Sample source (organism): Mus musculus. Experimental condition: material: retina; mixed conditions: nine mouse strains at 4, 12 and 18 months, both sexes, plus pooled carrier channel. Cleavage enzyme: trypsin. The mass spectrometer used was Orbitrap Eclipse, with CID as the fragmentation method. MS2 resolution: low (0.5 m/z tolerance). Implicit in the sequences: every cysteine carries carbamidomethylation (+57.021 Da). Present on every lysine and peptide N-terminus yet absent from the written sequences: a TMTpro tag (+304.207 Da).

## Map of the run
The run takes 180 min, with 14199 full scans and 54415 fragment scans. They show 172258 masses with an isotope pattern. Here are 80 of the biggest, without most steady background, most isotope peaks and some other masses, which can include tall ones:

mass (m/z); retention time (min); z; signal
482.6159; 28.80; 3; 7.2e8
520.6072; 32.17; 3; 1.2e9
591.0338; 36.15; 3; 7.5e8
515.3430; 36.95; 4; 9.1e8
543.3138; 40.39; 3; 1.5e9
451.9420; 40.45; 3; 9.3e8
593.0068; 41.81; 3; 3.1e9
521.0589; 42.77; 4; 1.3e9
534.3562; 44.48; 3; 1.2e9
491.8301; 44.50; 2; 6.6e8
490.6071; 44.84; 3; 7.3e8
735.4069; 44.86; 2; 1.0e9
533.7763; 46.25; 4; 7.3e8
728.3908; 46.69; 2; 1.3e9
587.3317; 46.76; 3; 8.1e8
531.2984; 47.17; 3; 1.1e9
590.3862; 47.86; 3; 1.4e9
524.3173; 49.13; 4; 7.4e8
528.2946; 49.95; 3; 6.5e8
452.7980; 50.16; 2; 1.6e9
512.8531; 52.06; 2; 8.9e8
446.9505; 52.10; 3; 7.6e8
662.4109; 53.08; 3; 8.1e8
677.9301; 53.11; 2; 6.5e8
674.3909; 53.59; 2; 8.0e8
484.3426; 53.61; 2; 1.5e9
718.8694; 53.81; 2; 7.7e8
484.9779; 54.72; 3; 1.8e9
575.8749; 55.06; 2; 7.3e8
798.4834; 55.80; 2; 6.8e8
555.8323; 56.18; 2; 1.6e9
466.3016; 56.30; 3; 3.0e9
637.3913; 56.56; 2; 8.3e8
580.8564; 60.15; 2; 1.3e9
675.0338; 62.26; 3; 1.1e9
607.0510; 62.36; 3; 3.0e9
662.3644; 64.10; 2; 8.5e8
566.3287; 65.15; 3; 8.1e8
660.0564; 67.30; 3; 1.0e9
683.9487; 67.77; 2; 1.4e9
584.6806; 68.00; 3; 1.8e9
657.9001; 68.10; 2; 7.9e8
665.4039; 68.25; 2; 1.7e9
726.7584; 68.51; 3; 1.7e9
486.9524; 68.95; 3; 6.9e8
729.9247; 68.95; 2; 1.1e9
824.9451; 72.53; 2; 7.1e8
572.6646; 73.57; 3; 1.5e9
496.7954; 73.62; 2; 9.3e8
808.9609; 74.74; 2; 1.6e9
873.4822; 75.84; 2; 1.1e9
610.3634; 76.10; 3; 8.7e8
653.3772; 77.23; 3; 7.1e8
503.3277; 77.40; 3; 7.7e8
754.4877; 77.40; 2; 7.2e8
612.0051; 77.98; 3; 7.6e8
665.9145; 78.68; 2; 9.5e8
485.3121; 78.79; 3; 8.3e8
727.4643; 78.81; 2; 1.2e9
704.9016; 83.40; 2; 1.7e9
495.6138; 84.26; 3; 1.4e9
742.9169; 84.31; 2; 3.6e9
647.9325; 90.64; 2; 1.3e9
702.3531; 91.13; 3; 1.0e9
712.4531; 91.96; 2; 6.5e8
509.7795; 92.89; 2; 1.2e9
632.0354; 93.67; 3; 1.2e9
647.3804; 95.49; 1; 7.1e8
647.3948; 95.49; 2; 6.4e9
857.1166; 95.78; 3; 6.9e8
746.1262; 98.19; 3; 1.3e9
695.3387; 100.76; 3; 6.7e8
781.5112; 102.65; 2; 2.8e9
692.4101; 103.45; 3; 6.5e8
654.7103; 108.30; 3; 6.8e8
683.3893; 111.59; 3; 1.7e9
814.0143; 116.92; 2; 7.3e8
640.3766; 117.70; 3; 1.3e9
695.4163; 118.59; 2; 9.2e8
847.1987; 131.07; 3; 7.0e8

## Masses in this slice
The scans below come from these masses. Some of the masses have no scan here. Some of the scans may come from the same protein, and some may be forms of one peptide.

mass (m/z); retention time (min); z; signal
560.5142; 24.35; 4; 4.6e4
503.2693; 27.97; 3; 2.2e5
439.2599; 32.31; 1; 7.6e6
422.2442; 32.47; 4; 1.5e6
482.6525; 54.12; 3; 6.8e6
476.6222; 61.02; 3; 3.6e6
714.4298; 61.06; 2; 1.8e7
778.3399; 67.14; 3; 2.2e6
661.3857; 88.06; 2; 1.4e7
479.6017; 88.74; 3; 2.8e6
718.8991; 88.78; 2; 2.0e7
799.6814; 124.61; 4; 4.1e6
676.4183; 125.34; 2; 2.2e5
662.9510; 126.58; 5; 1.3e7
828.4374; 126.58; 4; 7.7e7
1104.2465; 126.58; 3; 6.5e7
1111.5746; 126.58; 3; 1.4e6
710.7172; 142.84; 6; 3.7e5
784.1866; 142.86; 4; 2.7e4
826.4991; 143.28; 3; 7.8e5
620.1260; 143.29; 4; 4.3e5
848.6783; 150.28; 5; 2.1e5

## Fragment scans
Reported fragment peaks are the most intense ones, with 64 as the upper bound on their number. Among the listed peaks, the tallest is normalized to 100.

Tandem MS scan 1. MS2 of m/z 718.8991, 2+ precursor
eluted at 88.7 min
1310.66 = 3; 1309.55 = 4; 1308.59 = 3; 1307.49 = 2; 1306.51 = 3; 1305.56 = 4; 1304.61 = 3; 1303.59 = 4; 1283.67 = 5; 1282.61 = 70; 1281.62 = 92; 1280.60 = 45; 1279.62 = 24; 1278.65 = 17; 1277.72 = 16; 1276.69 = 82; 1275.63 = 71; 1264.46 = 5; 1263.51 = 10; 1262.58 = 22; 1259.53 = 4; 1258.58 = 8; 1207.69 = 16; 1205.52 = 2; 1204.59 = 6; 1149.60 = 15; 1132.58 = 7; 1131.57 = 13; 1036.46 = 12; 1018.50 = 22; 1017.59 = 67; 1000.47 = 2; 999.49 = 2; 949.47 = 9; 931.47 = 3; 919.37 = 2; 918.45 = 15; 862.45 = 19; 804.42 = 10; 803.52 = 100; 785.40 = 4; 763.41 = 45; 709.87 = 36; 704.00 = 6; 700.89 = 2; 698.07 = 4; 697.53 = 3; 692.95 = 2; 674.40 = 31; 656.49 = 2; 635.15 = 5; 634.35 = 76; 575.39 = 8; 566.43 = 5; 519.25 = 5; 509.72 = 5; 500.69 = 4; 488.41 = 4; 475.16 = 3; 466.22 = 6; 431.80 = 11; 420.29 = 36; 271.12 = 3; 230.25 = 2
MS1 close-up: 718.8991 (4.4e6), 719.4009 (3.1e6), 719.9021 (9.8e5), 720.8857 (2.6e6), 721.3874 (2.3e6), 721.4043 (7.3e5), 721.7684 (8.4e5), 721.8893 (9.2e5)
What it could be:
1) DVDEVSSLLR: very high
Protein: T-complex protein 1 subunit theta (Cct8, P42932)
Ion assignments: 271.12 -> y2-NH3, 420.29 -> b1, 488.41 -> y4, 519.25 -> b2, 575.39 -> y5, 634.35 -> b3, 635.15 -> b3 iso1, 656.49 -> y6-H2O, 674.40 -> y6, 709.87 -> p-H2O^2, 763.41 -> b4, 785.40 -> y7-H2O, 803.52 -> y7, 804.42 -> y7 iso1, 862.45 -> b5, 918.45 -> y8, 919.37 -> y8 iso1, 931.47 -> b6-H2O, 949.47 -> b6, 999.49 -> y9-H2O, 1000.47 -> y9-NH3, 1017.59 -> y9, 1036.46 -> b7, 1131.57 -> b8-H2O, 1149.60 -> b8, 1262.58 -> b9, 1263.51 -> b9 iso1

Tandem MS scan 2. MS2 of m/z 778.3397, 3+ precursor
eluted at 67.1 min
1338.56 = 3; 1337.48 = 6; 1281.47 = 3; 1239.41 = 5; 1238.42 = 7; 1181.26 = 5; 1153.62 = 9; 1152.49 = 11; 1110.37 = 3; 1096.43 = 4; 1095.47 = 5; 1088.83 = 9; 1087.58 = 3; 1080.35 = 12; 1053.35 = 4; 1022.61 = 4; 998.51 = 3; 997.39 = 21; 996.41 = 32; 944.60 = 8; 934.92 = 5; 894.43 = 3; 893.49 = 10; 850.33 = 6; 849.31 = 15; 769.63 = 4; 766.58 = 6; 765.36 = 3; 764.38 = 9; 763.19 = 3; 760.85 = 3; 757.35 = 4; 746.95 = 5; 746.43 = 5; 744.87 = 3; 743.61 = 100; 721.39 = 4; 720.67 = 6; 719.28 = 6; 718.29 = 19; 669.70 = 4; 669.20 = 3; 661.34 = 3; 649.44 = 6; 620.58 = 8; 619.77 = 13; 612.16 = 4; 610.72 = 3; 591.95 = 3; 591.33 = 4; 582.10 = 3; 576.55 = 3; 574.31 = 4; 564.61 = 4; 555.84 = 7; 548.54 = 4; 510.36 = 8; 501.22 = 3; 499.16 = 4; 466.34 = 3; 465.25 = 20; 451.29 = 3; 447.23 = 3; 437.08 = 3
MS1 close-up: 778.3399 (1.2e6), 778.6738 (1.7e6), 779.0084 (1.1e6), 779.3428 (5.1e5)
What it could be:
1) CPSDECGAGVFMGSHFDR: very high
Protein: Ubiquitin-ribosomal protein eS31 fusion protein (Rps27a, P62983)
Ion assignments: 465.25 -> b1, 466.34 -> b1 iso1, 574.31 -> y4, 619.77 -> b9^2, 649.44 -> b3, 661.34 -> y5, 718.29 -> y6, 719.28 -> y6 iso1, 764.38 -> b4, 765.36 -> b4 iso1, 849.31 -> y7, 850.33 -> y7 iso1, 893.49 -> b5, 894.43 -> b5 iso1, 934.92 -> y17^2, 996.41 -> y8, 997.39 -> y8 iso1, 1022.61 -> b16^2, 1053.35 -> b6, 1080.35 -> b17^2, 1095.47 -> y9, 1110.37 -> b7, 1152.49 -> y10, 1153.62 -> y10 iso1, 1238.42 -> b9, 1239.41 -> b9 iso1, 1337.48 -> b10, 1338.56 -> b10 iso1

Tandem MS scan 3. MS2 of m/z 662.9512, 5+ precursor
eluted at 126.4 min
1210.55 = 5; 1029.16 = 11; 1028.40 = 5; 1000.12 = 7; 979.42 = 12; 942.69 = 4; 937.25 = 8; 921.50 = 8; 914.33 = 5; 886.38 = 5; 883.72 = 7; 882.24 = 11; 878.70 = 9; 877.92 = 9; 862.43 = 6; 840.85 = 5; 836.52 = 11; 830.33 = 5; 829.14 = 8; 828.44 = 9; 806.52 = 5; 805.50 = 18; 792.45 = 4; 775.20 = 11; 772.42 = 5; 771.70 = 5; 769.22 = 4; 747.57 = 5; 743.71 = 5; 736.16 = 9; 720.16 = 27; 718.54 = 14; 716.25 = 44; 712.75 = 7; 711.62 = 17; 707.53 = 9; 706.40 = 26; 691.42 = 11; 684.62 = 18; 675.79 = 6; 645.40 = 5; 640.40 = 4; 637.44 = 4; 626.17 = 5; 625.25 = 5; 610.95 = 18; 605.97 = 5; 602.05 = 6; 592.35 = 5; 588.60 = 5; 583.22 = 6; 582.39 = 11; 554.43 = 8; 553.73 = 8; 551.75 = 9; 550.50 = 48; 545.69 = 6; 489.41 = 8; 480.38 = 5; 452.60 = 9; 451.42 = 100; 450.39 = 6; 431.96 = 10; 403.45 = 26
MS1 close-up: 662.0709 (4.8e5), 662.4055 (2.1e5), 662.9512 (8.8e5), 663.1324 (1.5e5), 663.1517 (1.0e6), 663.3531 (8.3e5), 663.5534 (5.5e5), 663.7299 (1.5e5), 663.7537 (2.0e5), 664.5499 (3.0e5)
What it could be:
1) DATNVGDEGGFAPNILENSEALELVK: high
Protein: Gamma-enolase (Eno2, P17183)
Ion assignments: 403.45 -> b5^2, 431.96 -> b6^2, 451.42 -> y1, 452.60 -> y1 iso1, 550.50 -> y2, 553.73 -> y7^2 or b8^2, 592.35 -> b3, 684.62 -> b11^2, 706.40 -> b4, 707.53 -> b4 iso1, 718.54 -> y10^2, 775.20 -> y11^2, 792.45 -> y4, 805.50 -> b5, 806.52 -> b5 iso1, 862.43 -> b6, 882.24 -> b15^2, 937.25 -> y14^2

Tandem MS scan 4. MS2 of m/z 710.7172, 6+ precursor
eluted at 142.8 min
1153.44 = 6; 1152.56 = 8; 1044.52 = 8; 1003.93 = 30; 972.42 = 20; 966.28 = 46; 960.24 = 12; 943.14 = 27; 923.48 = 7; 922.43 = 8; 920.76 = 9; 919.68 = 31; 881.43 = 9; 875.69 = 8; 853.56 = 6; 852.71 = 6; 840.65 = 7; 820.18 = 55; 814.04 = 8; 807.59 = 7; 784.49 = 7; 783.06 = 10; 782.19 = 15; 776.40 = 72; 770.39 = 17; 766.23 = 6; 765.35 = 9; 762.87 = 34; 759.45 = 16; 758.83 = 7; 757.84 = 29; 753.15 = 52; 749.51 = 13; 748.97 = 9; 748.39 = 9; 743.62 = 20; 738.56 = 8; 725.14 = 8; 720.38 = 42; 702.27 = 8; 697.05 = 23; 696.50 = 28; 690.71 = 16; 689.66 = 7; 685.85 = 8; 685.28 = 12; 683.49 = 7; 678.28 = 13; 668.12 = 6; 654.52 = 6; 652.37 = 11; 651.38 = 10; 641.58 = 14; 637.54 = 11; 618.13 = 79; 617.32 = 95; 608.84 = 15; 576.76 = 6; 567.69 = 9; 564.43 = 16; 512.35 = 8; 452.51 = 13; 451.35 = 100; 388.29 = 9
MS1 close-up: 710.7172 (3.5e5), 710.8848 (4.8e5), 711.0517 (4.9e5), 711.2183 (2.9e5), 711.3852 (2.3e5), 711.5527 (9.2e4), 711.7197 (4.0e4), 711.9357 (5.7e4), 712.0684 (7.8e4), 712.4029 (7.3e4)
What it could be:
1) MIEEDTEEEEDKASVLGQLASLPGLDLSSLK: high
Protein: Complexin-3 (Cplx3, Q8R1B5)
Ion assignments: 451.35 -> y1, 452.51 -> y1 iso1, 564.43 -> y2, 617.32 -> y9^2, 651.38 -> y3, 678.28 -> b3, 738.56 -> y4, 753.15 -> y12^2, 807.59 -> b4, 922.43 -> b5, 966.28 -> y6, 1152.56 -> b7, 1153.44 -> b7 iso1

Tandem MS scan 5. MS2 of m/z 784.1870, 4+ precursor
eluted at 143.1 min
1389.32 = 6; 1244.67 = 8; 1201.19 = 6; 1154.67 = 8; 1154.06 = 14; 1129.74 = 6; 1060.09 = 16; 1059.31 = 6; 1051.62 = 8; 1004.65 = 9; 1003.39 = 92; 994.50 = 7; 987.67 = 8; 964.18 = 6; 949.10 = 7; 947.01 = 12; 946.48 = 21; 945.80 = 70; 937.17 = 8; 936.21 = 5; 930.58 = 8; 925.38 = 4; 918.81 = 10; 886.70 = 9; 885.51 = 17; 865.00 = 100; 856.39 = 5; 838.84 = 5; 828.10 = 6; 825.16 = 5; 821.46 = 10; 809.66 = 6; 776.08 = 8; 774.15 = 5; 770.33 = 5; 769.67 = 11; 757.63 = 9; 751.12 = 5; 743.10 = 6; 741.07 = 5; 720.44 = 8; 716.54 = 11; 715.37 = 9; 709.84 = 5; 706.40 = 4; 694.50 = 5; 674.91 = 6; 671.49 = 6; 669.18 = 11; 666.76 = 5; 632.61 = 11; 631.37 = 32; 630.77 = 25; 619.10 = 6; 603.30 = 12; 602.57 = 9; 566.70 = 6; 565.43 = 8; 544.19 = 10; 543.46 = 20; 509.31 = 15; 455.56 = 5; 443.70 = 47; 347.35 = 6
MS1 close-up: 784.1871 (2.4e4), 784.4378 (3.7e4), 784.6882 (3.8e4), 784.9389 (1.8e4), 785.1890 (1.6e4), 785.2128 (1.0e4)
What it could be:
1) LAILLGMLDPVEKDDNNMPVTAR: very high
Protein: Peroxiredoxin-6 (Prdx6, O08709)
Ion assignments: 347.35 -> y3, 443.70 -> b6^2, 543.46 -> y5, 565.43 -> y12^3 or b8^2, 602.57 -> b3, 630.77 -> y14^3, 669.18 -> y15^3, 715.37 -> b4, 769.67 -> y18^3, 770.33 -> y7-H2O, 885.51 -> b6 or y8-NH3, 945.80 -> y14^2, 1003.39 -> y15^2, 1129.74 -> b8, 1154.06 -> y18^2, 1244.67 -> b9

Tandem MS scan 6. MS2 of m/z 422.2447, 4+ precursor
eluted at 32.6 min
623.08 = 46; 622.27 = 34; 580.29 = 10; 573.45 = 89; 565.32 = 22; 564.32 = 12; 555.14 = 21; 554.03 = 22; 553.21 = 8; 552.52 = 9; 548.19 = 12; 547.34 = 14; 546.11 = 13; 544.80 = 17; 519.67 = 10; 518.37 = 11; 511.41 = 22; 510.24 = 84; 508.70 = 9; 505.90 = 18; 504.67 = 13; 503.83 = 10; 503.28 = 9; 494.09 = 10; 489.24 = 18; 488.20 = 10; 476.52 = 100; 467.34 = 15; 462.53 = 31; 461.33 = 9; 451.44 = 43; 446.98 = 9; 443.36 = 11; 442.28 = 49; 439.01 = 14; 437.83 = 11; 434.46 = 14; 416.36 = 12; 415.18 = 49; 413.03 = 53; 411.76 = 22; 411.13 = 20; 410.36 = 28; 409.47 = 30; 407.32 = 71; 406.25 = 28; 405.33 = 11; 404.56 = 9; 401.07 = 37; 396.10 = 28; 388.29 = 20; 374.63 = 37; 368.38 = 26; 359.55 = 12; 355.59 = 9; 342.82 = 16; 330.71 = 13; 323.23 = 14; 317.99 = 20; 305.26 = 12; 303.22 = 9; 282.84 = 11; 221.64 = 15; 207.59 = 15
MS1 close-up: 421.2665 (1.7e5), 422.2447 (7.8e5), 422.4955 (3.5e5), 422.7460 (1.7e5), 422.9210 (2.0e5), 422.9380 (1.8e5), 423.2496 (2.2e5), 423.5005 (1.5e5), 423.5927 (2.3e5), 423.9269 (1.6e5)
What it could be:
1) HVGTDHLGNK: very high
Protein: NADH dehydrogenase [ubiquinone] 1 alpha subcomplex assembly factor 2 (Ndufaf2, Q59J78)
Ion assignments: 374.63 -> b8^3, 442.28 -> b1, 443.36 -> b1 iso1, 451.44 -> y1, 476.52 -> b6^2, 544.80 -> y7^2, 565.32 -> y2, 573.45 -> y8^2, 622.27 -> y3, 623.08 -> y9^2

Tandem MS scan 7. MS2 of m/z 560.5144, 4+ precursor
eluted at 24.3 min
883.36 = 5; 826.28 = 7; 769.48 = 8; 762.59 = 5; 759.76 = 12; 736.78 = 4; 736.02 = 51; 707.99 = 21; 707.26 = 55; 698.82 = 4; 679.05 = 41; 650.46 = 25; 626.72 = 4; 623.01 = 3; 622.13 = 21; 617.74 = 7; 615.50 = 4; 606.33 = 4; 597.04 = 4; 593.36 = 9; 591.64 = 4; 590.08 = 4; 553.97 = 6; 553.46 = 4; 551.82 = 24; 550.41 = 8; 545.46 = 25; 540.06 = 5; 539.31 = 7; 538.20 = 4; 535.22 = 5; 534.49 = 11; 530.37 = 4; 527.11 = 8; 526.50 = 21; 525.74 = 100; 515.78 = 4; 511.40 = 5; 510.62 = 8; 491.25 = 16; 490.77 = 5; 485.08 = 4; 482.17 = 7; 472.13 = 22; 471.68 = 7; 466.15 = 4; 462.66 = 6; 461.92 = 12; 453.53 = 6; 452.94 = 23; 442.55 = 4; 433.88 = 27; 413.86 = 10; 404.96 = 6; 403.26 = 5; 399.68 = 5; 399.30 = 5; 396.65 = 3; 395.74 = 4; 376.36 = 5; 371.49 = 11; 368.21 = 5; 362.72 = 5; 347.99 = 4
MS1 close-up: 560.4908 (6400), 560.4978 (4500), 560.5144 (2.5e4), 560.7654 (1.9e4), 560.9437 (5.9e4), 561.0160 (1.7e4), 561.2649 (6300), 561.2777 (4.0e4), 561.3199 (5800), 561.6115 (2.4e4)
What it could be: unassigned

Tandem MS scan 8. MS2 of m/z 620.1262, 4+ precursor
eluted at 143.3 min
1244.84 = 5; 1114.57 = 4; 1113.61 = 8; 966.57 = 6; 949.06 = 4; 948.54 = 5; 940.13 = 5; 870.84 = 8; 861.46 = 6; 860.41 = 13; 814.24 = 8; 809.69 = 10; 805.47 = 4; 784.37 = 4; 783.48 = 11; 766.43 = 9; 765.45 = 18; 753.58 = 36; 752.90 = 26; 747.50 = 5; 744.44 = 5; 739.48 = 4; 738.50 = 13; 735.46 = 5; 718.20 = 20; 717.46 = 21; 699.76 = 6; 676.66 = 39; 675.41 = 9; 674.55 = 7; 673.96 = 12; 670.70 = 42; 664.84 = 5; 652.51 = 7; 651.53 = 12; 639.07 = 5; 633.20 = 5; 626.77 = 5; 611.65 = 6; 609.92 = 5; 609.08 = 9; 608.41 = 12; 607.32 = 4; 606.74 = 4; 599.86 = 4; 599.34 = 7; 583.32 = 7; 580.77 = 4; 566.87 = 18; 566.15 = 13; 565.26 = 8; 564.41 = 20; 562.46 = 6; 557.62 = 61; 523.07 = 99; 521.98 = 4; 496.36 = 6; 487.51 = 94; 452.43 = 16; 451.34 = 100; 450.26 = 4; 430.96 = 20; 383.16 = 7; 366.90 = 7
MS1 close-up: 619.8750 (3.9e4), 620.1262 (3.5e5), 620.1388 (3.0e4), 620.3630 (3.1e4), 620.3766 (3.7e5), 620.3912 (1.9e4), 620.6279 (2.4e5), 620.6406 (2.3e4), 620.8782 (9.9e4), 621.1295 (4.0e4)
Relative to scan 4, this peptide measures about 1781.78 Da lighter. The peaks in common include that scan's y1, y2, y3, y4, y6 and y12^2.
What it could be:
1) ASVLGQLASLPGLDLSSLK: very high
Protein: Complexin-3 (Cplx3, Q8R1B5)
Ion assignments: 430.96 -> b6^2, 451.34 -> y1, 452.43 -> y1 iso1, 487.51 -> b7^2, 523.07 -> b8^2, 557.62 -> b9-H2O^2, 562.46 -> b3, 564.41 -> y2, 565.26 -> y2 iso1, 566.15 -> b9^2, 608.41 -> y9-H2O^2, 651.53 -> y3, 652.51 -> y3 iso1, 673.96 -> y10^2, 675.41 -> b4, 717.46 -> y11^2, 738.50 -> y4, 739.48 -> y4 iso1, 747.50 -> b13-H2O^2, 752.90 -> y12^2, 809.69 -> y13^2, 814.24 -> b14^2, 860.41 -> b6, 861.46 -> b6 iso1, 870.84 -> b15^2, 966.57 -> y6, 1244.84 -> b10

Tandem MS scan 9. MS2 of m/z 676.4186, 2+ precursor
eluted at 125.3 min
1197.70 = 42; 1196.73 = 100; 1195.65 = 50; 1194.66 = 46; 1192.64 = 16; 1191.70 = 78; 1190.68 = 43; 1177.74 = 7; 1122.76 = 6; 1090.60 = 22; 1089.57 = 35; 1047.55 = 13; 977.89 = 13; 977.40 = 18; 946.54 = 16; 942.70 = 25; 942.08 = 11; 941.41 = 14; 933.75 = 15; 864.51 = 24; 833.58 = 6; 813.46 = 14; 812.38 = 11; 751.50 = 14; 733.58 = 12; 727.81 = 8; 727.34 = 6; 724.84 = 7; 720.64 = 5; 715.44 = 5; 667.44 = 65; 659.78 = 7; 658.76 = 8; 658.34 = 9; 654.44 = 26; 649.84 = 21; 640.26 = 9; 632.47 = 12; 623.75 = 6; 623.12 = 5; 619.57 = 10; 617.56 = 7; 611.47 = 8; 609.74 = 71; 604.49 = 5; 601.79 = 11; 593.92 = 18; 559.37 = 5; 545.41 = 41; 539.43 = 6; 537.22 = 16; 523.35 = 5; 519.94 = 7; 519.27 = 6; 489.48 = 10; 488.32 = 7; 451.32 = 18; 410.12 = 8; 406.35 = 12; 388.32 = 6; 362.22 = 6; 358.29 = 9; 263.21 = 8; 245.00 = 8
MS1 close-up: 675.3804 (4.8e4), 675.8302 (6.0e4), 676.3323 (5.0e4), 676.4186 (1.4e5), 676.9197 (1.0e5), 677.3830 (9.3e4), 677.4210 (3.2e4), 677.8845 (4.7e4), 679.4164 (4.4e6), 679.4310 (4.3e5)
What it could be:
1) TILTMLLSR: very high
Protein: Cullin-9 (Cul9, Q80TT8)
Ion assignments: 245.00 -> y2-NH3 or y4^2, 406.35 -> b1, 488.32 -> y4, 519.27 -> b2, 604.49 -> a3, 632.47 -> b3, 667.44 -> p-H2O^2, 715.44 -> b4-H2O, 733.58 -> b4, 833.58 -> y7, 864.51 -> b5, 946.54 -> y8, 977.40 -> b6, 1177.74 -> b8

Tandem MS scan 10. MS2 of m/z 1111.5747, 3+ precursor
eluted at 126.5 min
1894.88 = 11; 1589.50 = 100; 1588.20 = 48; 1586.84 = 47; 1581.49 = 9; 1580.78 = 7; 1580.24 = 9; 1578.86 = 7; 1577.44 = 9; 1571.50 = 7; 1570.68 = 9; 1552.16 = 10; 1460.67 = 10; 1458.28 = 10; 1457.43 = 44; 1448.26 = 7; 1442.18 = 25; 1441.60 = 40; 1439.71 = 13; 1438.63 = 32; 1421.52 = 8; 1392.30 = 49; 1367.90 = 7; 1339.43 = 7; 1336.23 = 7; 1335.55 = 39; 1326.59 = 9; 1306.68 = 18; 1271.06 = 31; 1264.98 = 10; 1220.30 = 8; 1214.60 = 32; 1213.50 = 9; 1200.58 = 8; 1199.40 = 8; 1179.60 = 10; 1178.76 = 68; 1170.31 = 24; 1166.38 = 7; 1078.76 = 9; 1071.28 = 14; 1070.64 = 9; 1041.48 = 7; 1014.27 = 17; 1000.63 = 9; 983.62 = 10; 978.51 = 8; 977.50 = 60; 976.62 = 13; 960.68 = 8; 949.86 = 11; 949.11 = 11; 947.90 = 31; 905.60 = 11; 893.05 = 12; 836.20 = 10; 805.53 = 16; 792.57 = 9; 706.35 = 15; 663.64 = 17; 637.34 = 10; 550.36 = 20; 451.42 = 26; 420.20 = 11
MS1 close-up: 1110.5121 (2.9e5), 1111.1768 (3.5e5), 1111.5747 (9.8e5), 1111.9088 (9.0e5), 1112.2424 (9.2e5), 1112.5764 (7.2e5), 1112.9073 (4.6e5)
What it could be: no peptide assigned

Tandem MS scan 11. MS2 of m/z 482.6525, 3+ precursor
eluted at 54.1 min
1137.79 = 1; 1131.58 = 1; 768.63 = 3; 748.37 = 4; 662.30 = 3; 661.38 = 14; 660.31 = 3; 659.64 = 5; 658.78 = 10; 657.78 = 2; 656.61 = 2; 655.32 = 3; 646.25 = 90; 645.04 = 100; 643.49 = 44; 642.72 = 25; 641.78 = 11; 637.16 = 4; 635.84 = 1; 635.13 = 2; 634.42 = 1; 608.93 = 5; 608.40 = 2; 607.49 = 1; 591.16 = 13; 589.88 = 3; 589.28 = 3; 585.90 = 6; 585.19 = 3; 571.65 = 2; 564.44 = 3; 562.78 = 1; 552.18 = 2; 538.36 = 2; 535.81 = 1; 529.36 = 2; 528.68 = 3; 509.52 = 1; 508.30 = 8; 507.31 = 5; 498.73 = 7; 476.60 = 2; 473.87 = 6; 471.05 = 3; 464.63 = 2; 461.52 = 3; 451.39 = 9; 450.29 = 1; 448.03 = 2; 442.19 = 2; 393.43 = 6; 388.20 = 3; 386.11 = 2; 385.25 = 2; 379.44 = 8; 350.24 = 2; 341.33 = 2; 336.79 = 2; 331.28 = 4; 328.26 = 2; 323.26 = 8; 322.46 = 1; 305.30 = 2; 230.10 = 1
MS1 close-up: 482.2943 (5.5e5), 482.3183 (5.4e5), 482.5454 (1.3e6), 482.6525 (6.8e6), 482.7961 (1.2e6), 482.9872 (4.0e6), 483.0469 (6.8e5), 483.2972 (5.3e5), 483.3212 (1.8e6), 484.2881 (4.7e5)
What it could be:
1) RPNLPLK: moderate
Ion assignments: 331.28 -> y3^2, 336.79 -> b3^2, 379.44 -> y4-NH3^2, 393.43 -> b4^2, 451.39 -> y1, 461.52 -> b1, 564.44 -> y2, 643.49 -> y3-H2O, 655.32 -> b3-NH3, 661.38 -> y3, 662.30 -> y3 iso1

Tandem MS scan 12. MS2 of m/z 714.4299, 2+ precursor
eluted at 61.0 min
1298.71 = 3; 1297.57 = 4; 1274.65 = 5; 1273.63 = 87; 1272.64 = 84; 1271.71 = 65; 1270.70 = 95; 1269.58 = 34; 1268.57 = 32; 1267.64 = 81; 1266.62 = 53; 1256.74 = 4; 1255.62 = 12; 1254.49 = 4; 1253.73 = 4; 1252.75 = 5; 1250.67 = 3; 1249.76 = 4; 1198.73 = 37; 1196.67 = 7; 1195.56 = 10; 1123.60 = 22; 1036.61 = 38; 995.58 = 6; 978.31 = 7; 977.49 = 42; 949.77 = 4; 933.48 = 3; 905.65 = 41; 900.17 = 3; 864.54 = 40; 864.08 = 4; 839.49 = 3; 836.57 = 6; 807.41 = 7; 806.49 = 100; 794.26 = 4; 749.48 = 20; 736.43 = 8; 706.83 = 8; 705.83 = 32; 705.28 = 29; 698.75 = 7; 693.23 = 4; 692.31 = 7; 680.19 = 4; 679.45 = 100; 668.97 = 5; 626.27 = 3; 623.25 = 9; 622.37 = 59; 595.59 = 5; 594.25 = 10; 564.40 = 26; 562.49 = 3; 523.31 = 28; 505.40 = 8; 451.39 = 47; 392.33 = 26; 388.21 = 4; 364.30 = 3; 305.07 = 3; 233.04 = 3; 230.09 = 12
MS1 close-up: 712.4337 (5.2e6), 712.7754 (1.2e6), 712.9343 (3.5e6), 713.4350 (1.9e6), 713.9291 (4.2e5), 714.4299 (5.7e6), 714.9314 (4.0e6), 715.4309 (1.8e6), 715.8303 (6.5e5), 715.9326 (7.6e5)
What it could be:
1) SMVGGQLK: very high
Protein: Complexin-3 (Cplx3, Q8R1B5)
Ion assignments: 364.30 -> a1, 392.33 -> b1, 451.39 -> y1, 505.40 -> b2-H2O, 523.31 -> b2, 564.40 -> y2, 594.25 -> a3, 622.37 -> b3, 623.25 -> b3 iso1, 679.45 -> b4, 705.83 -> p-H2O^2, 736.43 -> b5, 749.48 -> y4, 806.49 -> y5, 807.41 -> y5 iso1, 836.57 -> a6, 864.54 -> b6, 905.65 -> y6, 977.49 -> b7, 978.31 -> b7 iso1, 1036.61 -> y7

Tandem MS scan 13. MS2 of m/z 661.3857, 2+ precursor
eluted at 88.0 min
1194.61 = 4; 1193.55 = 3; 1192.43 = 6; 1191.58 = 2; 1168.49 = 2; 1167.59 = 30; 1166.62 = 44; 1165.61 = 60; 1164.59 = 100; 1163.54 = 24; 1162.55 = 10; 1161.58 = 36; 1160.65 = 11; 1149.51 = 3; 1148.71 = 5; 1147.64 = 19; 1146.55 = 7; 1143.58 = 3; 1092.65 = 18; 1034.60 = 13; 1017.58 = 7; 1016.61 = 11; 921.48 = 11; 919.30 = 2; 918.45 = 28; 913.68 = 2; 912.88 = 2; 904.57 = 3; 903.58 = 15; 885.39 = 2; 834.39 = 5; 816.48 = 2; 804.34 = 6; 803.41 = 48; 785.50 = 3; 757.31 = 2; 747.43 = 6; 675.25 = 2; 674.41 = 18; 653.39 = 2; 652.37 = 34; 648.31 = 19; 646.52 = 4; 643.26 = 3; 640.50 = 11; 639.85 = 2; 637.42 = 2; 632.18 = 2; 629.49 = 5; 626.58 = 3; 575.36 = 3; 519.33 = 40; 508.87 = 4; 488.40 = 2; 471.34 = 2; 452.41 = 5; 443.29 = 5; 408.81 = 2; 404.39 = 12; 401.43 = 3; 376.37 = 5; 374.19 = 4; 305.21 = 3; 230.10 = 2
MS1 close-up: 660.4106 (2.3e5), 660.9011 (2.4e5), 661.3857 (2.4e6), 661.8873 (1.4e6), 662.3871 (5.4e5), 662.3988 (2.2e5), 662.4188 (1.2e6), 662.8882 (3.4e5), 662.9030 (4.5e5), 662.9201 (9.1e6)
Compared with scan 1, the neutral mass is about 115.03 Da lighter. Shared peaks include scan 1's y5, y6, y7 and y8. Moved by the same mass: scan 1's b2 to 404.39 (b1 here), b3 to 519.33 (b2 here), b4 to 648.31 (b3 here), b5 to 747.43 (b4 here), b6 to 834.39 (b5 here).
What it could be:
1) VDEVSSLLR: very high
Protein: T-complex protein 1 subunit theta (Cct8, P42932)
Ion assignments: 376.37 -> a1, 404.39 -> b1, 519.33 -> b2, 575.36 -> y5, 648.31 -> b3, 652.37 -> p-H2O^2, 674.41 -> y6, 675.25 -> y6 iso1, 747.43 -> b4, 785.50 -> y7-H2O, 803.41 -> y7, 804.34 -> y7 iso1, 816.48 -> b5-H2O, 834.39 -> b5, 903.58 -> b6-H2O, 904.57 -> b6-H2O iso1, 918.45 -> y8, 919.30 -> y8 iso1, 921.48 -> b6, 1016.61 -> b7-H2O, 1034.60 -> b7, 1147.64 -> b8, 1148.71 -> b8 iso1

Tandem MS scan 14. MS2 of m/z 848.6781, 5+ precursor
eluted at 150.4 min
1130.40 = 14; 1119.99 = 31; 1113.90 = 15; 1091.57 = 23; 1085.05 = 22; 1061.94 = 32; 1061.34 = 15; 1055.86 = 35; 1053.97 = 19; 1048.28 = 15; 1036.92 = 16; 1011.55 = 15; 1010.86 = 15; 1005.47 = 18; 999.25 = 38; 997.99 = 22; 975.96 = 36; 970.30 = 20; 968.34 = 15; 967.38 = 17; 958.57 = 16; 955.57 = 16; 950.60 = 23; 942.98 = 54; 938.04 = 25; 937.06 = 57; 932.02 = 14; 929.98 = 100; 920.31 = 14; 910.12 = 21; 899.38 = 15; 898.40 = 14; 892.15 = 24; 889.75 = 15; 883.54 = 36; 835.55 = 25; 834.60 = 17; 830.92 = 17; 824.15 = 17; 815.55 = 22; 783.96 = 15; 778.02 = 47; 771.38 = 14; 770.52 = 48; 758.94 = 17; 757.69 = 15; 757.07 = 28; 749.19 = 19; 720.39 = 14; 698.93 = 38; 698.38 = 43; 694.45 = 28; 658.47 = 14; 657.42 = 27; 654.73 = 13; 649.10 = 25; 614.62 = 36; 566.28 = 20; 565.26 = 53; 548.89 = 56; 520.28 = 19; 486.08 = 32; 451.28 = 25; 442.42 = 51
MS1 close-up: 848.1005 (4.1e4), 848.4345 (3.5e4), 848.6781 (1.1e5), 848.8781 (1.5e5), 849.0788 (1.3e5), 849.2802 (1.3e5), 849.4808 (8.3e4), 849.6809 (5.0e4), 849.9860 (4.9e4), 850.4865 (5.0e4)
What it could be:
1) IAPALISSGISVVEQEKLDNLMLELDGTENK: very high
Protein: Gamma-enolase (Eno2, P17183)
Ion assignments: 451.28 -> y1, 565.26 -> y2, 566.28 -> y2 iso1, 657.42 -> b4, 658.47 -> b4 iso1, 694.45 -> y3, 770.52 -> b5, 771.38 -> b5 iso1, 783.96 -> y11^2, 883.54 -> b6, 898.40 -> y13^2, 942.98 -> y19^3, 967.38 -> y6, 975.96 -> y20^3, 1061.94 -> y23^3

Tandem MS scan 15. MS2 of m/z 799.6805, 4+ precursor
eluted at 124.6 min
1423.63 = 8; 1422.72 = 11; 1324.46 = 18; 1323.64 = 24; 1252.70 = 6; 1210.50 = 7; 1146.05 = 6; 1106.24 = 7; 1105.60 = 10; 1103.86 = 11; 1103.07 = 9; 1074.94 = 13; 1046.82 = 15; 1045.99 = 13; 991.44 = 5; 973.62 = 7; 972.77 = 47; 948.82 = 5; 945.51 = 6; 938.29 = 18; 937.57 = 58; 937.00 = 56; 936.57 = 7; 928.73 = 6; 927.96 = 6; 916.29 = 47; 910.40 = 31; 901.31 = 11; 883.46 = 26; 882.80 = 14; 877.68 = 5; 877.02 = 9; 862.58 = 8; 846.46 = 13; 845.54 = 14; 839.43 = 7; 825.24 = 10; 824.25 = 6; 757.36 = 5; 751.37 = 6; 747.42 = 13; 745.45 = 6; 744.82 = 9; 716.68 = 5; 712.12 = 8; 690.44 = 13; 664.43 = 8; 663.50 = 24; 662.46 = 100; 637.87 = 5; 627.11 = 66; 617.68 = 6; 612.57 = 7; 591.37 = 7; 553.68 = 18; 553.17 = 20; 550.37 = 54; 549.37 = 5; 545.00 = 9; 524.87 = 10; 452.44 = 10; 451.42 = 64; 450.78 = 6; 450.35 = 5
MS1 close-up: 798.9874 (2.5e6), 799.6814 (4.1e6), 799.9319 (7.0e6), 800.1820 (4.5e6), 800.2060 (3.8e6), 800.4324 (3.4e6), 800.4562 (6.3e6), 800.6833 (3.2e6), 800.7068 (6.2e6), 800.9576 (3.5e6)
Compared with scan 3, the neutral mass is about 115.03 Da lighter. Shared peaks include scan 3's y1, y2 and y14^2. Moved by the same mass, divided by the ion's charge: scan 3's b4 to 591.37 (b3 here), b5 to 690.44 (b4 here), b6 to 747.42 (b5 here), b11^2 to 627.11 (b10^2 here).
What it could be:
1) ATNVGDEGGFAPNILENSEALELVK: very high
Protein: Gamma-enolase (Eno2, P17183)
Ion assignments: 451.42 -> y1, 452.44 -> y1 iso1, 524.87 -> b8^2, 550.37 -> y2, 591.37 -> b3, 627.11 -> b10^2, 662.46 -> a4 or b11^2, 663.50 -> y3, 664.43 -> y3 iso1, 690.44 -> b4, 747.42 -> b5, 862.58 -> b6, 937.00 -> y14^2, 945.51 -> b16^2, 972.77 -> y15^2, 991.44 -> b7, 1045.99 -> b18^2 or y16^2, 1074.94 -> y17^2, 1103.07 -> y18^2, 1105.60 -> b9 or y7, 1146.05 -> b20^2, 1252.70 -> b10, 1323.64 -> b11, 1324.46 -> b11 iso1

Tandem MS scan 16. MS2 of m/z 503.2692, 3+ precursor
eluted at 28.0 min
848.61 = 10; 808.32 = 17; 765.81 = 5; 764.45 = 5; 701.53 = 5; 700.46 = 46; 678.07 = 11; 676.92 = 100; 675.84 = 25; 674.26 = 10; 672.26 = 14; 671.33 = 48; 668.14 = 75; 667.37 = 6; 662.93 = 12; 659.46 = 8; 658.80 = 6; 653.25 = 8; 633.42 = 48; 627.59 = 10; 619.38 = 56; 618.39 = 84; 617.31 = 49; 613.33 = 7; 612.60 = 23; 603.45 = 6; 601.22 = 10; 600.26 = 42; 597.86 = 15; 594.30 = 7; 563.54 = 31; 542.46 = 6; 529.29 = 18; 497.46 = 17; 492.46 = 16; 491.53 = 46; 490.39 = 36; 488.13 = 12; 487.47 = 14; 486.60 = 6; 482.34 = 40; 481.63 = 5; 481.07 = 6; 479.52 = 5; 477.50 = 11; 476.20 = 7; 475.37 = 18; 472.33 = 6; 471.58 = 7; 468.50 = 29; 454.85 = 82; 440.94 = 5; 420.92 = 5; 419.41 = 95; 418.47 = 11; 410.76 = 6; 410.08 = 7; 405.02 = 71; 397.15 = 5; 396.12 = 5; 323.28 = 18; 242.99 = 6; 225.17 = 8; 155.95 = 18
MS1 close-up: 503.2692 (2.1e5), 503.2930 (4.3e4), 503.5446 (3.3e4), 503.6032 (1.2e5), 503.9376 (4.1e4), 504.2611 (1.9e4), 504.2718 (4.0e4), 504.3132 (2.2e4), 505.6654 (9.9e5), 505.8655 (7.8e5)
What it could be:
1) IGPQHAATNASH: very high
Protein: Ras-related protein Rab-2A (Rab2a, P53994)
Ion assignments: 155.95 -> y1, 225.17 -> y2-H2O, 242.99 -> y2, 405.02 -> y8^2, 419.41 -> b5^2, 454.85 -> b6^2, 475.37 -> b2, 476.20 -> b2 iso1, 490.39 -> b7^2, 497.46 -> p-H2O^3, 529.29 -> y5, 597.86 -> b9^2, 600.26 -> y6, 601.22 -> y6 iso1, 633.42 -> b10^2, 671.33 -> y7, 672.26 -> y7 iso1, 676.92 -> b11^2, 700.46 -> b4, 701.53 -> b4 iso1, 808.32 -> y8

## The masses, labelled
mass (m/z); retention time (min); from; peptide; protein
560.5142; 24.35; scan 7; no label; -
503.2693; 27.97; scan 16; IGPQHAATNASH; Rab2a
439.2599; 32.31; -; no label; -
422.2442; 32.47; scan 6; HVGTDHLGNK; Ndufaf2
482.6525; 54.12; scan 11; RPNLPLK (uncertain); -
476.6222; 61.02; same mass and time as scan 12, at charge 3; SMVGGQLK; Cplx3
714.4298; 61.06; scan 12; SMVGGQLK; Cplx3
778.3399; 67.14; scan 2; CPSDECGAGVFMGSHFDR; Rps27a
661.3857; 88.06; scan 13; VDEVSSLLR; Cct8
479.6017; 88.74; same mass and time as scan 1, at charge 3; DVDEVSSLLR; Cct8
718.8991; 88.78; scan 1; DVDEVSSLLR; Cct8
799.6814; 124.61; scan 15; ATNVGDEGGFAPNILENSEALELVK; Eno2
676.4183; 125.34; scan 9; TILTMLLSR; Cul9
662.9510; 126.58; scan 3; DATNVGDEGGFAPNILENSEALELVK; Eno2
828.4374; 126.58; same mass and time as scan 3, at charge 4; DATNVGDEGGFAPNILENSEALELVK; Eno2
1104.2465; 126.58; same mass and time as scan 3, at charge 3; DATNVGDEGGFAPNILENSEALELVK; Eno2
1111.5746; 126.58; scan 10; no label; -
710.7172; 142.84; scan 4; MIEEDTEEEEDKASVLGQLASLPGLDLSSLK; Cplx3
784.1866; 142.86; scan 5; LAILLGMLDPVEKDDNNMPVTAR; Prdx6
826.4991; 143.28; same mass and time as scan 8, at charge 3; ASVLGQLASLPGLDLSSLK; Cplx3
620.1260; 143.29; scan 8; ASVLGQLASLPGLDLSSLK; Cplx3
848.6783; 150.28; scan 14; IAPALISSGISVVEQEKLDNLMLELDGTENK; Eno2

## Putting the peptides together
- Scans 1 and 13: 2 peptides of T-complex protein 1 subunit theta (Cct8, P42932). These scans cover residues 156-165 of its 548 residues.
- Scans 3, 14 and 15: 3 peptides of Gamma-enolase (Eno2, P17183). These scans cover residues 73-103 and 203-228 of its 434 residues.
- Scans 4, 8 and 12: 3 peptides of Complexin-3 (Cplx3, Q8R1B5). These scans cover residues 7-14 and 108-138 of its 158 residues.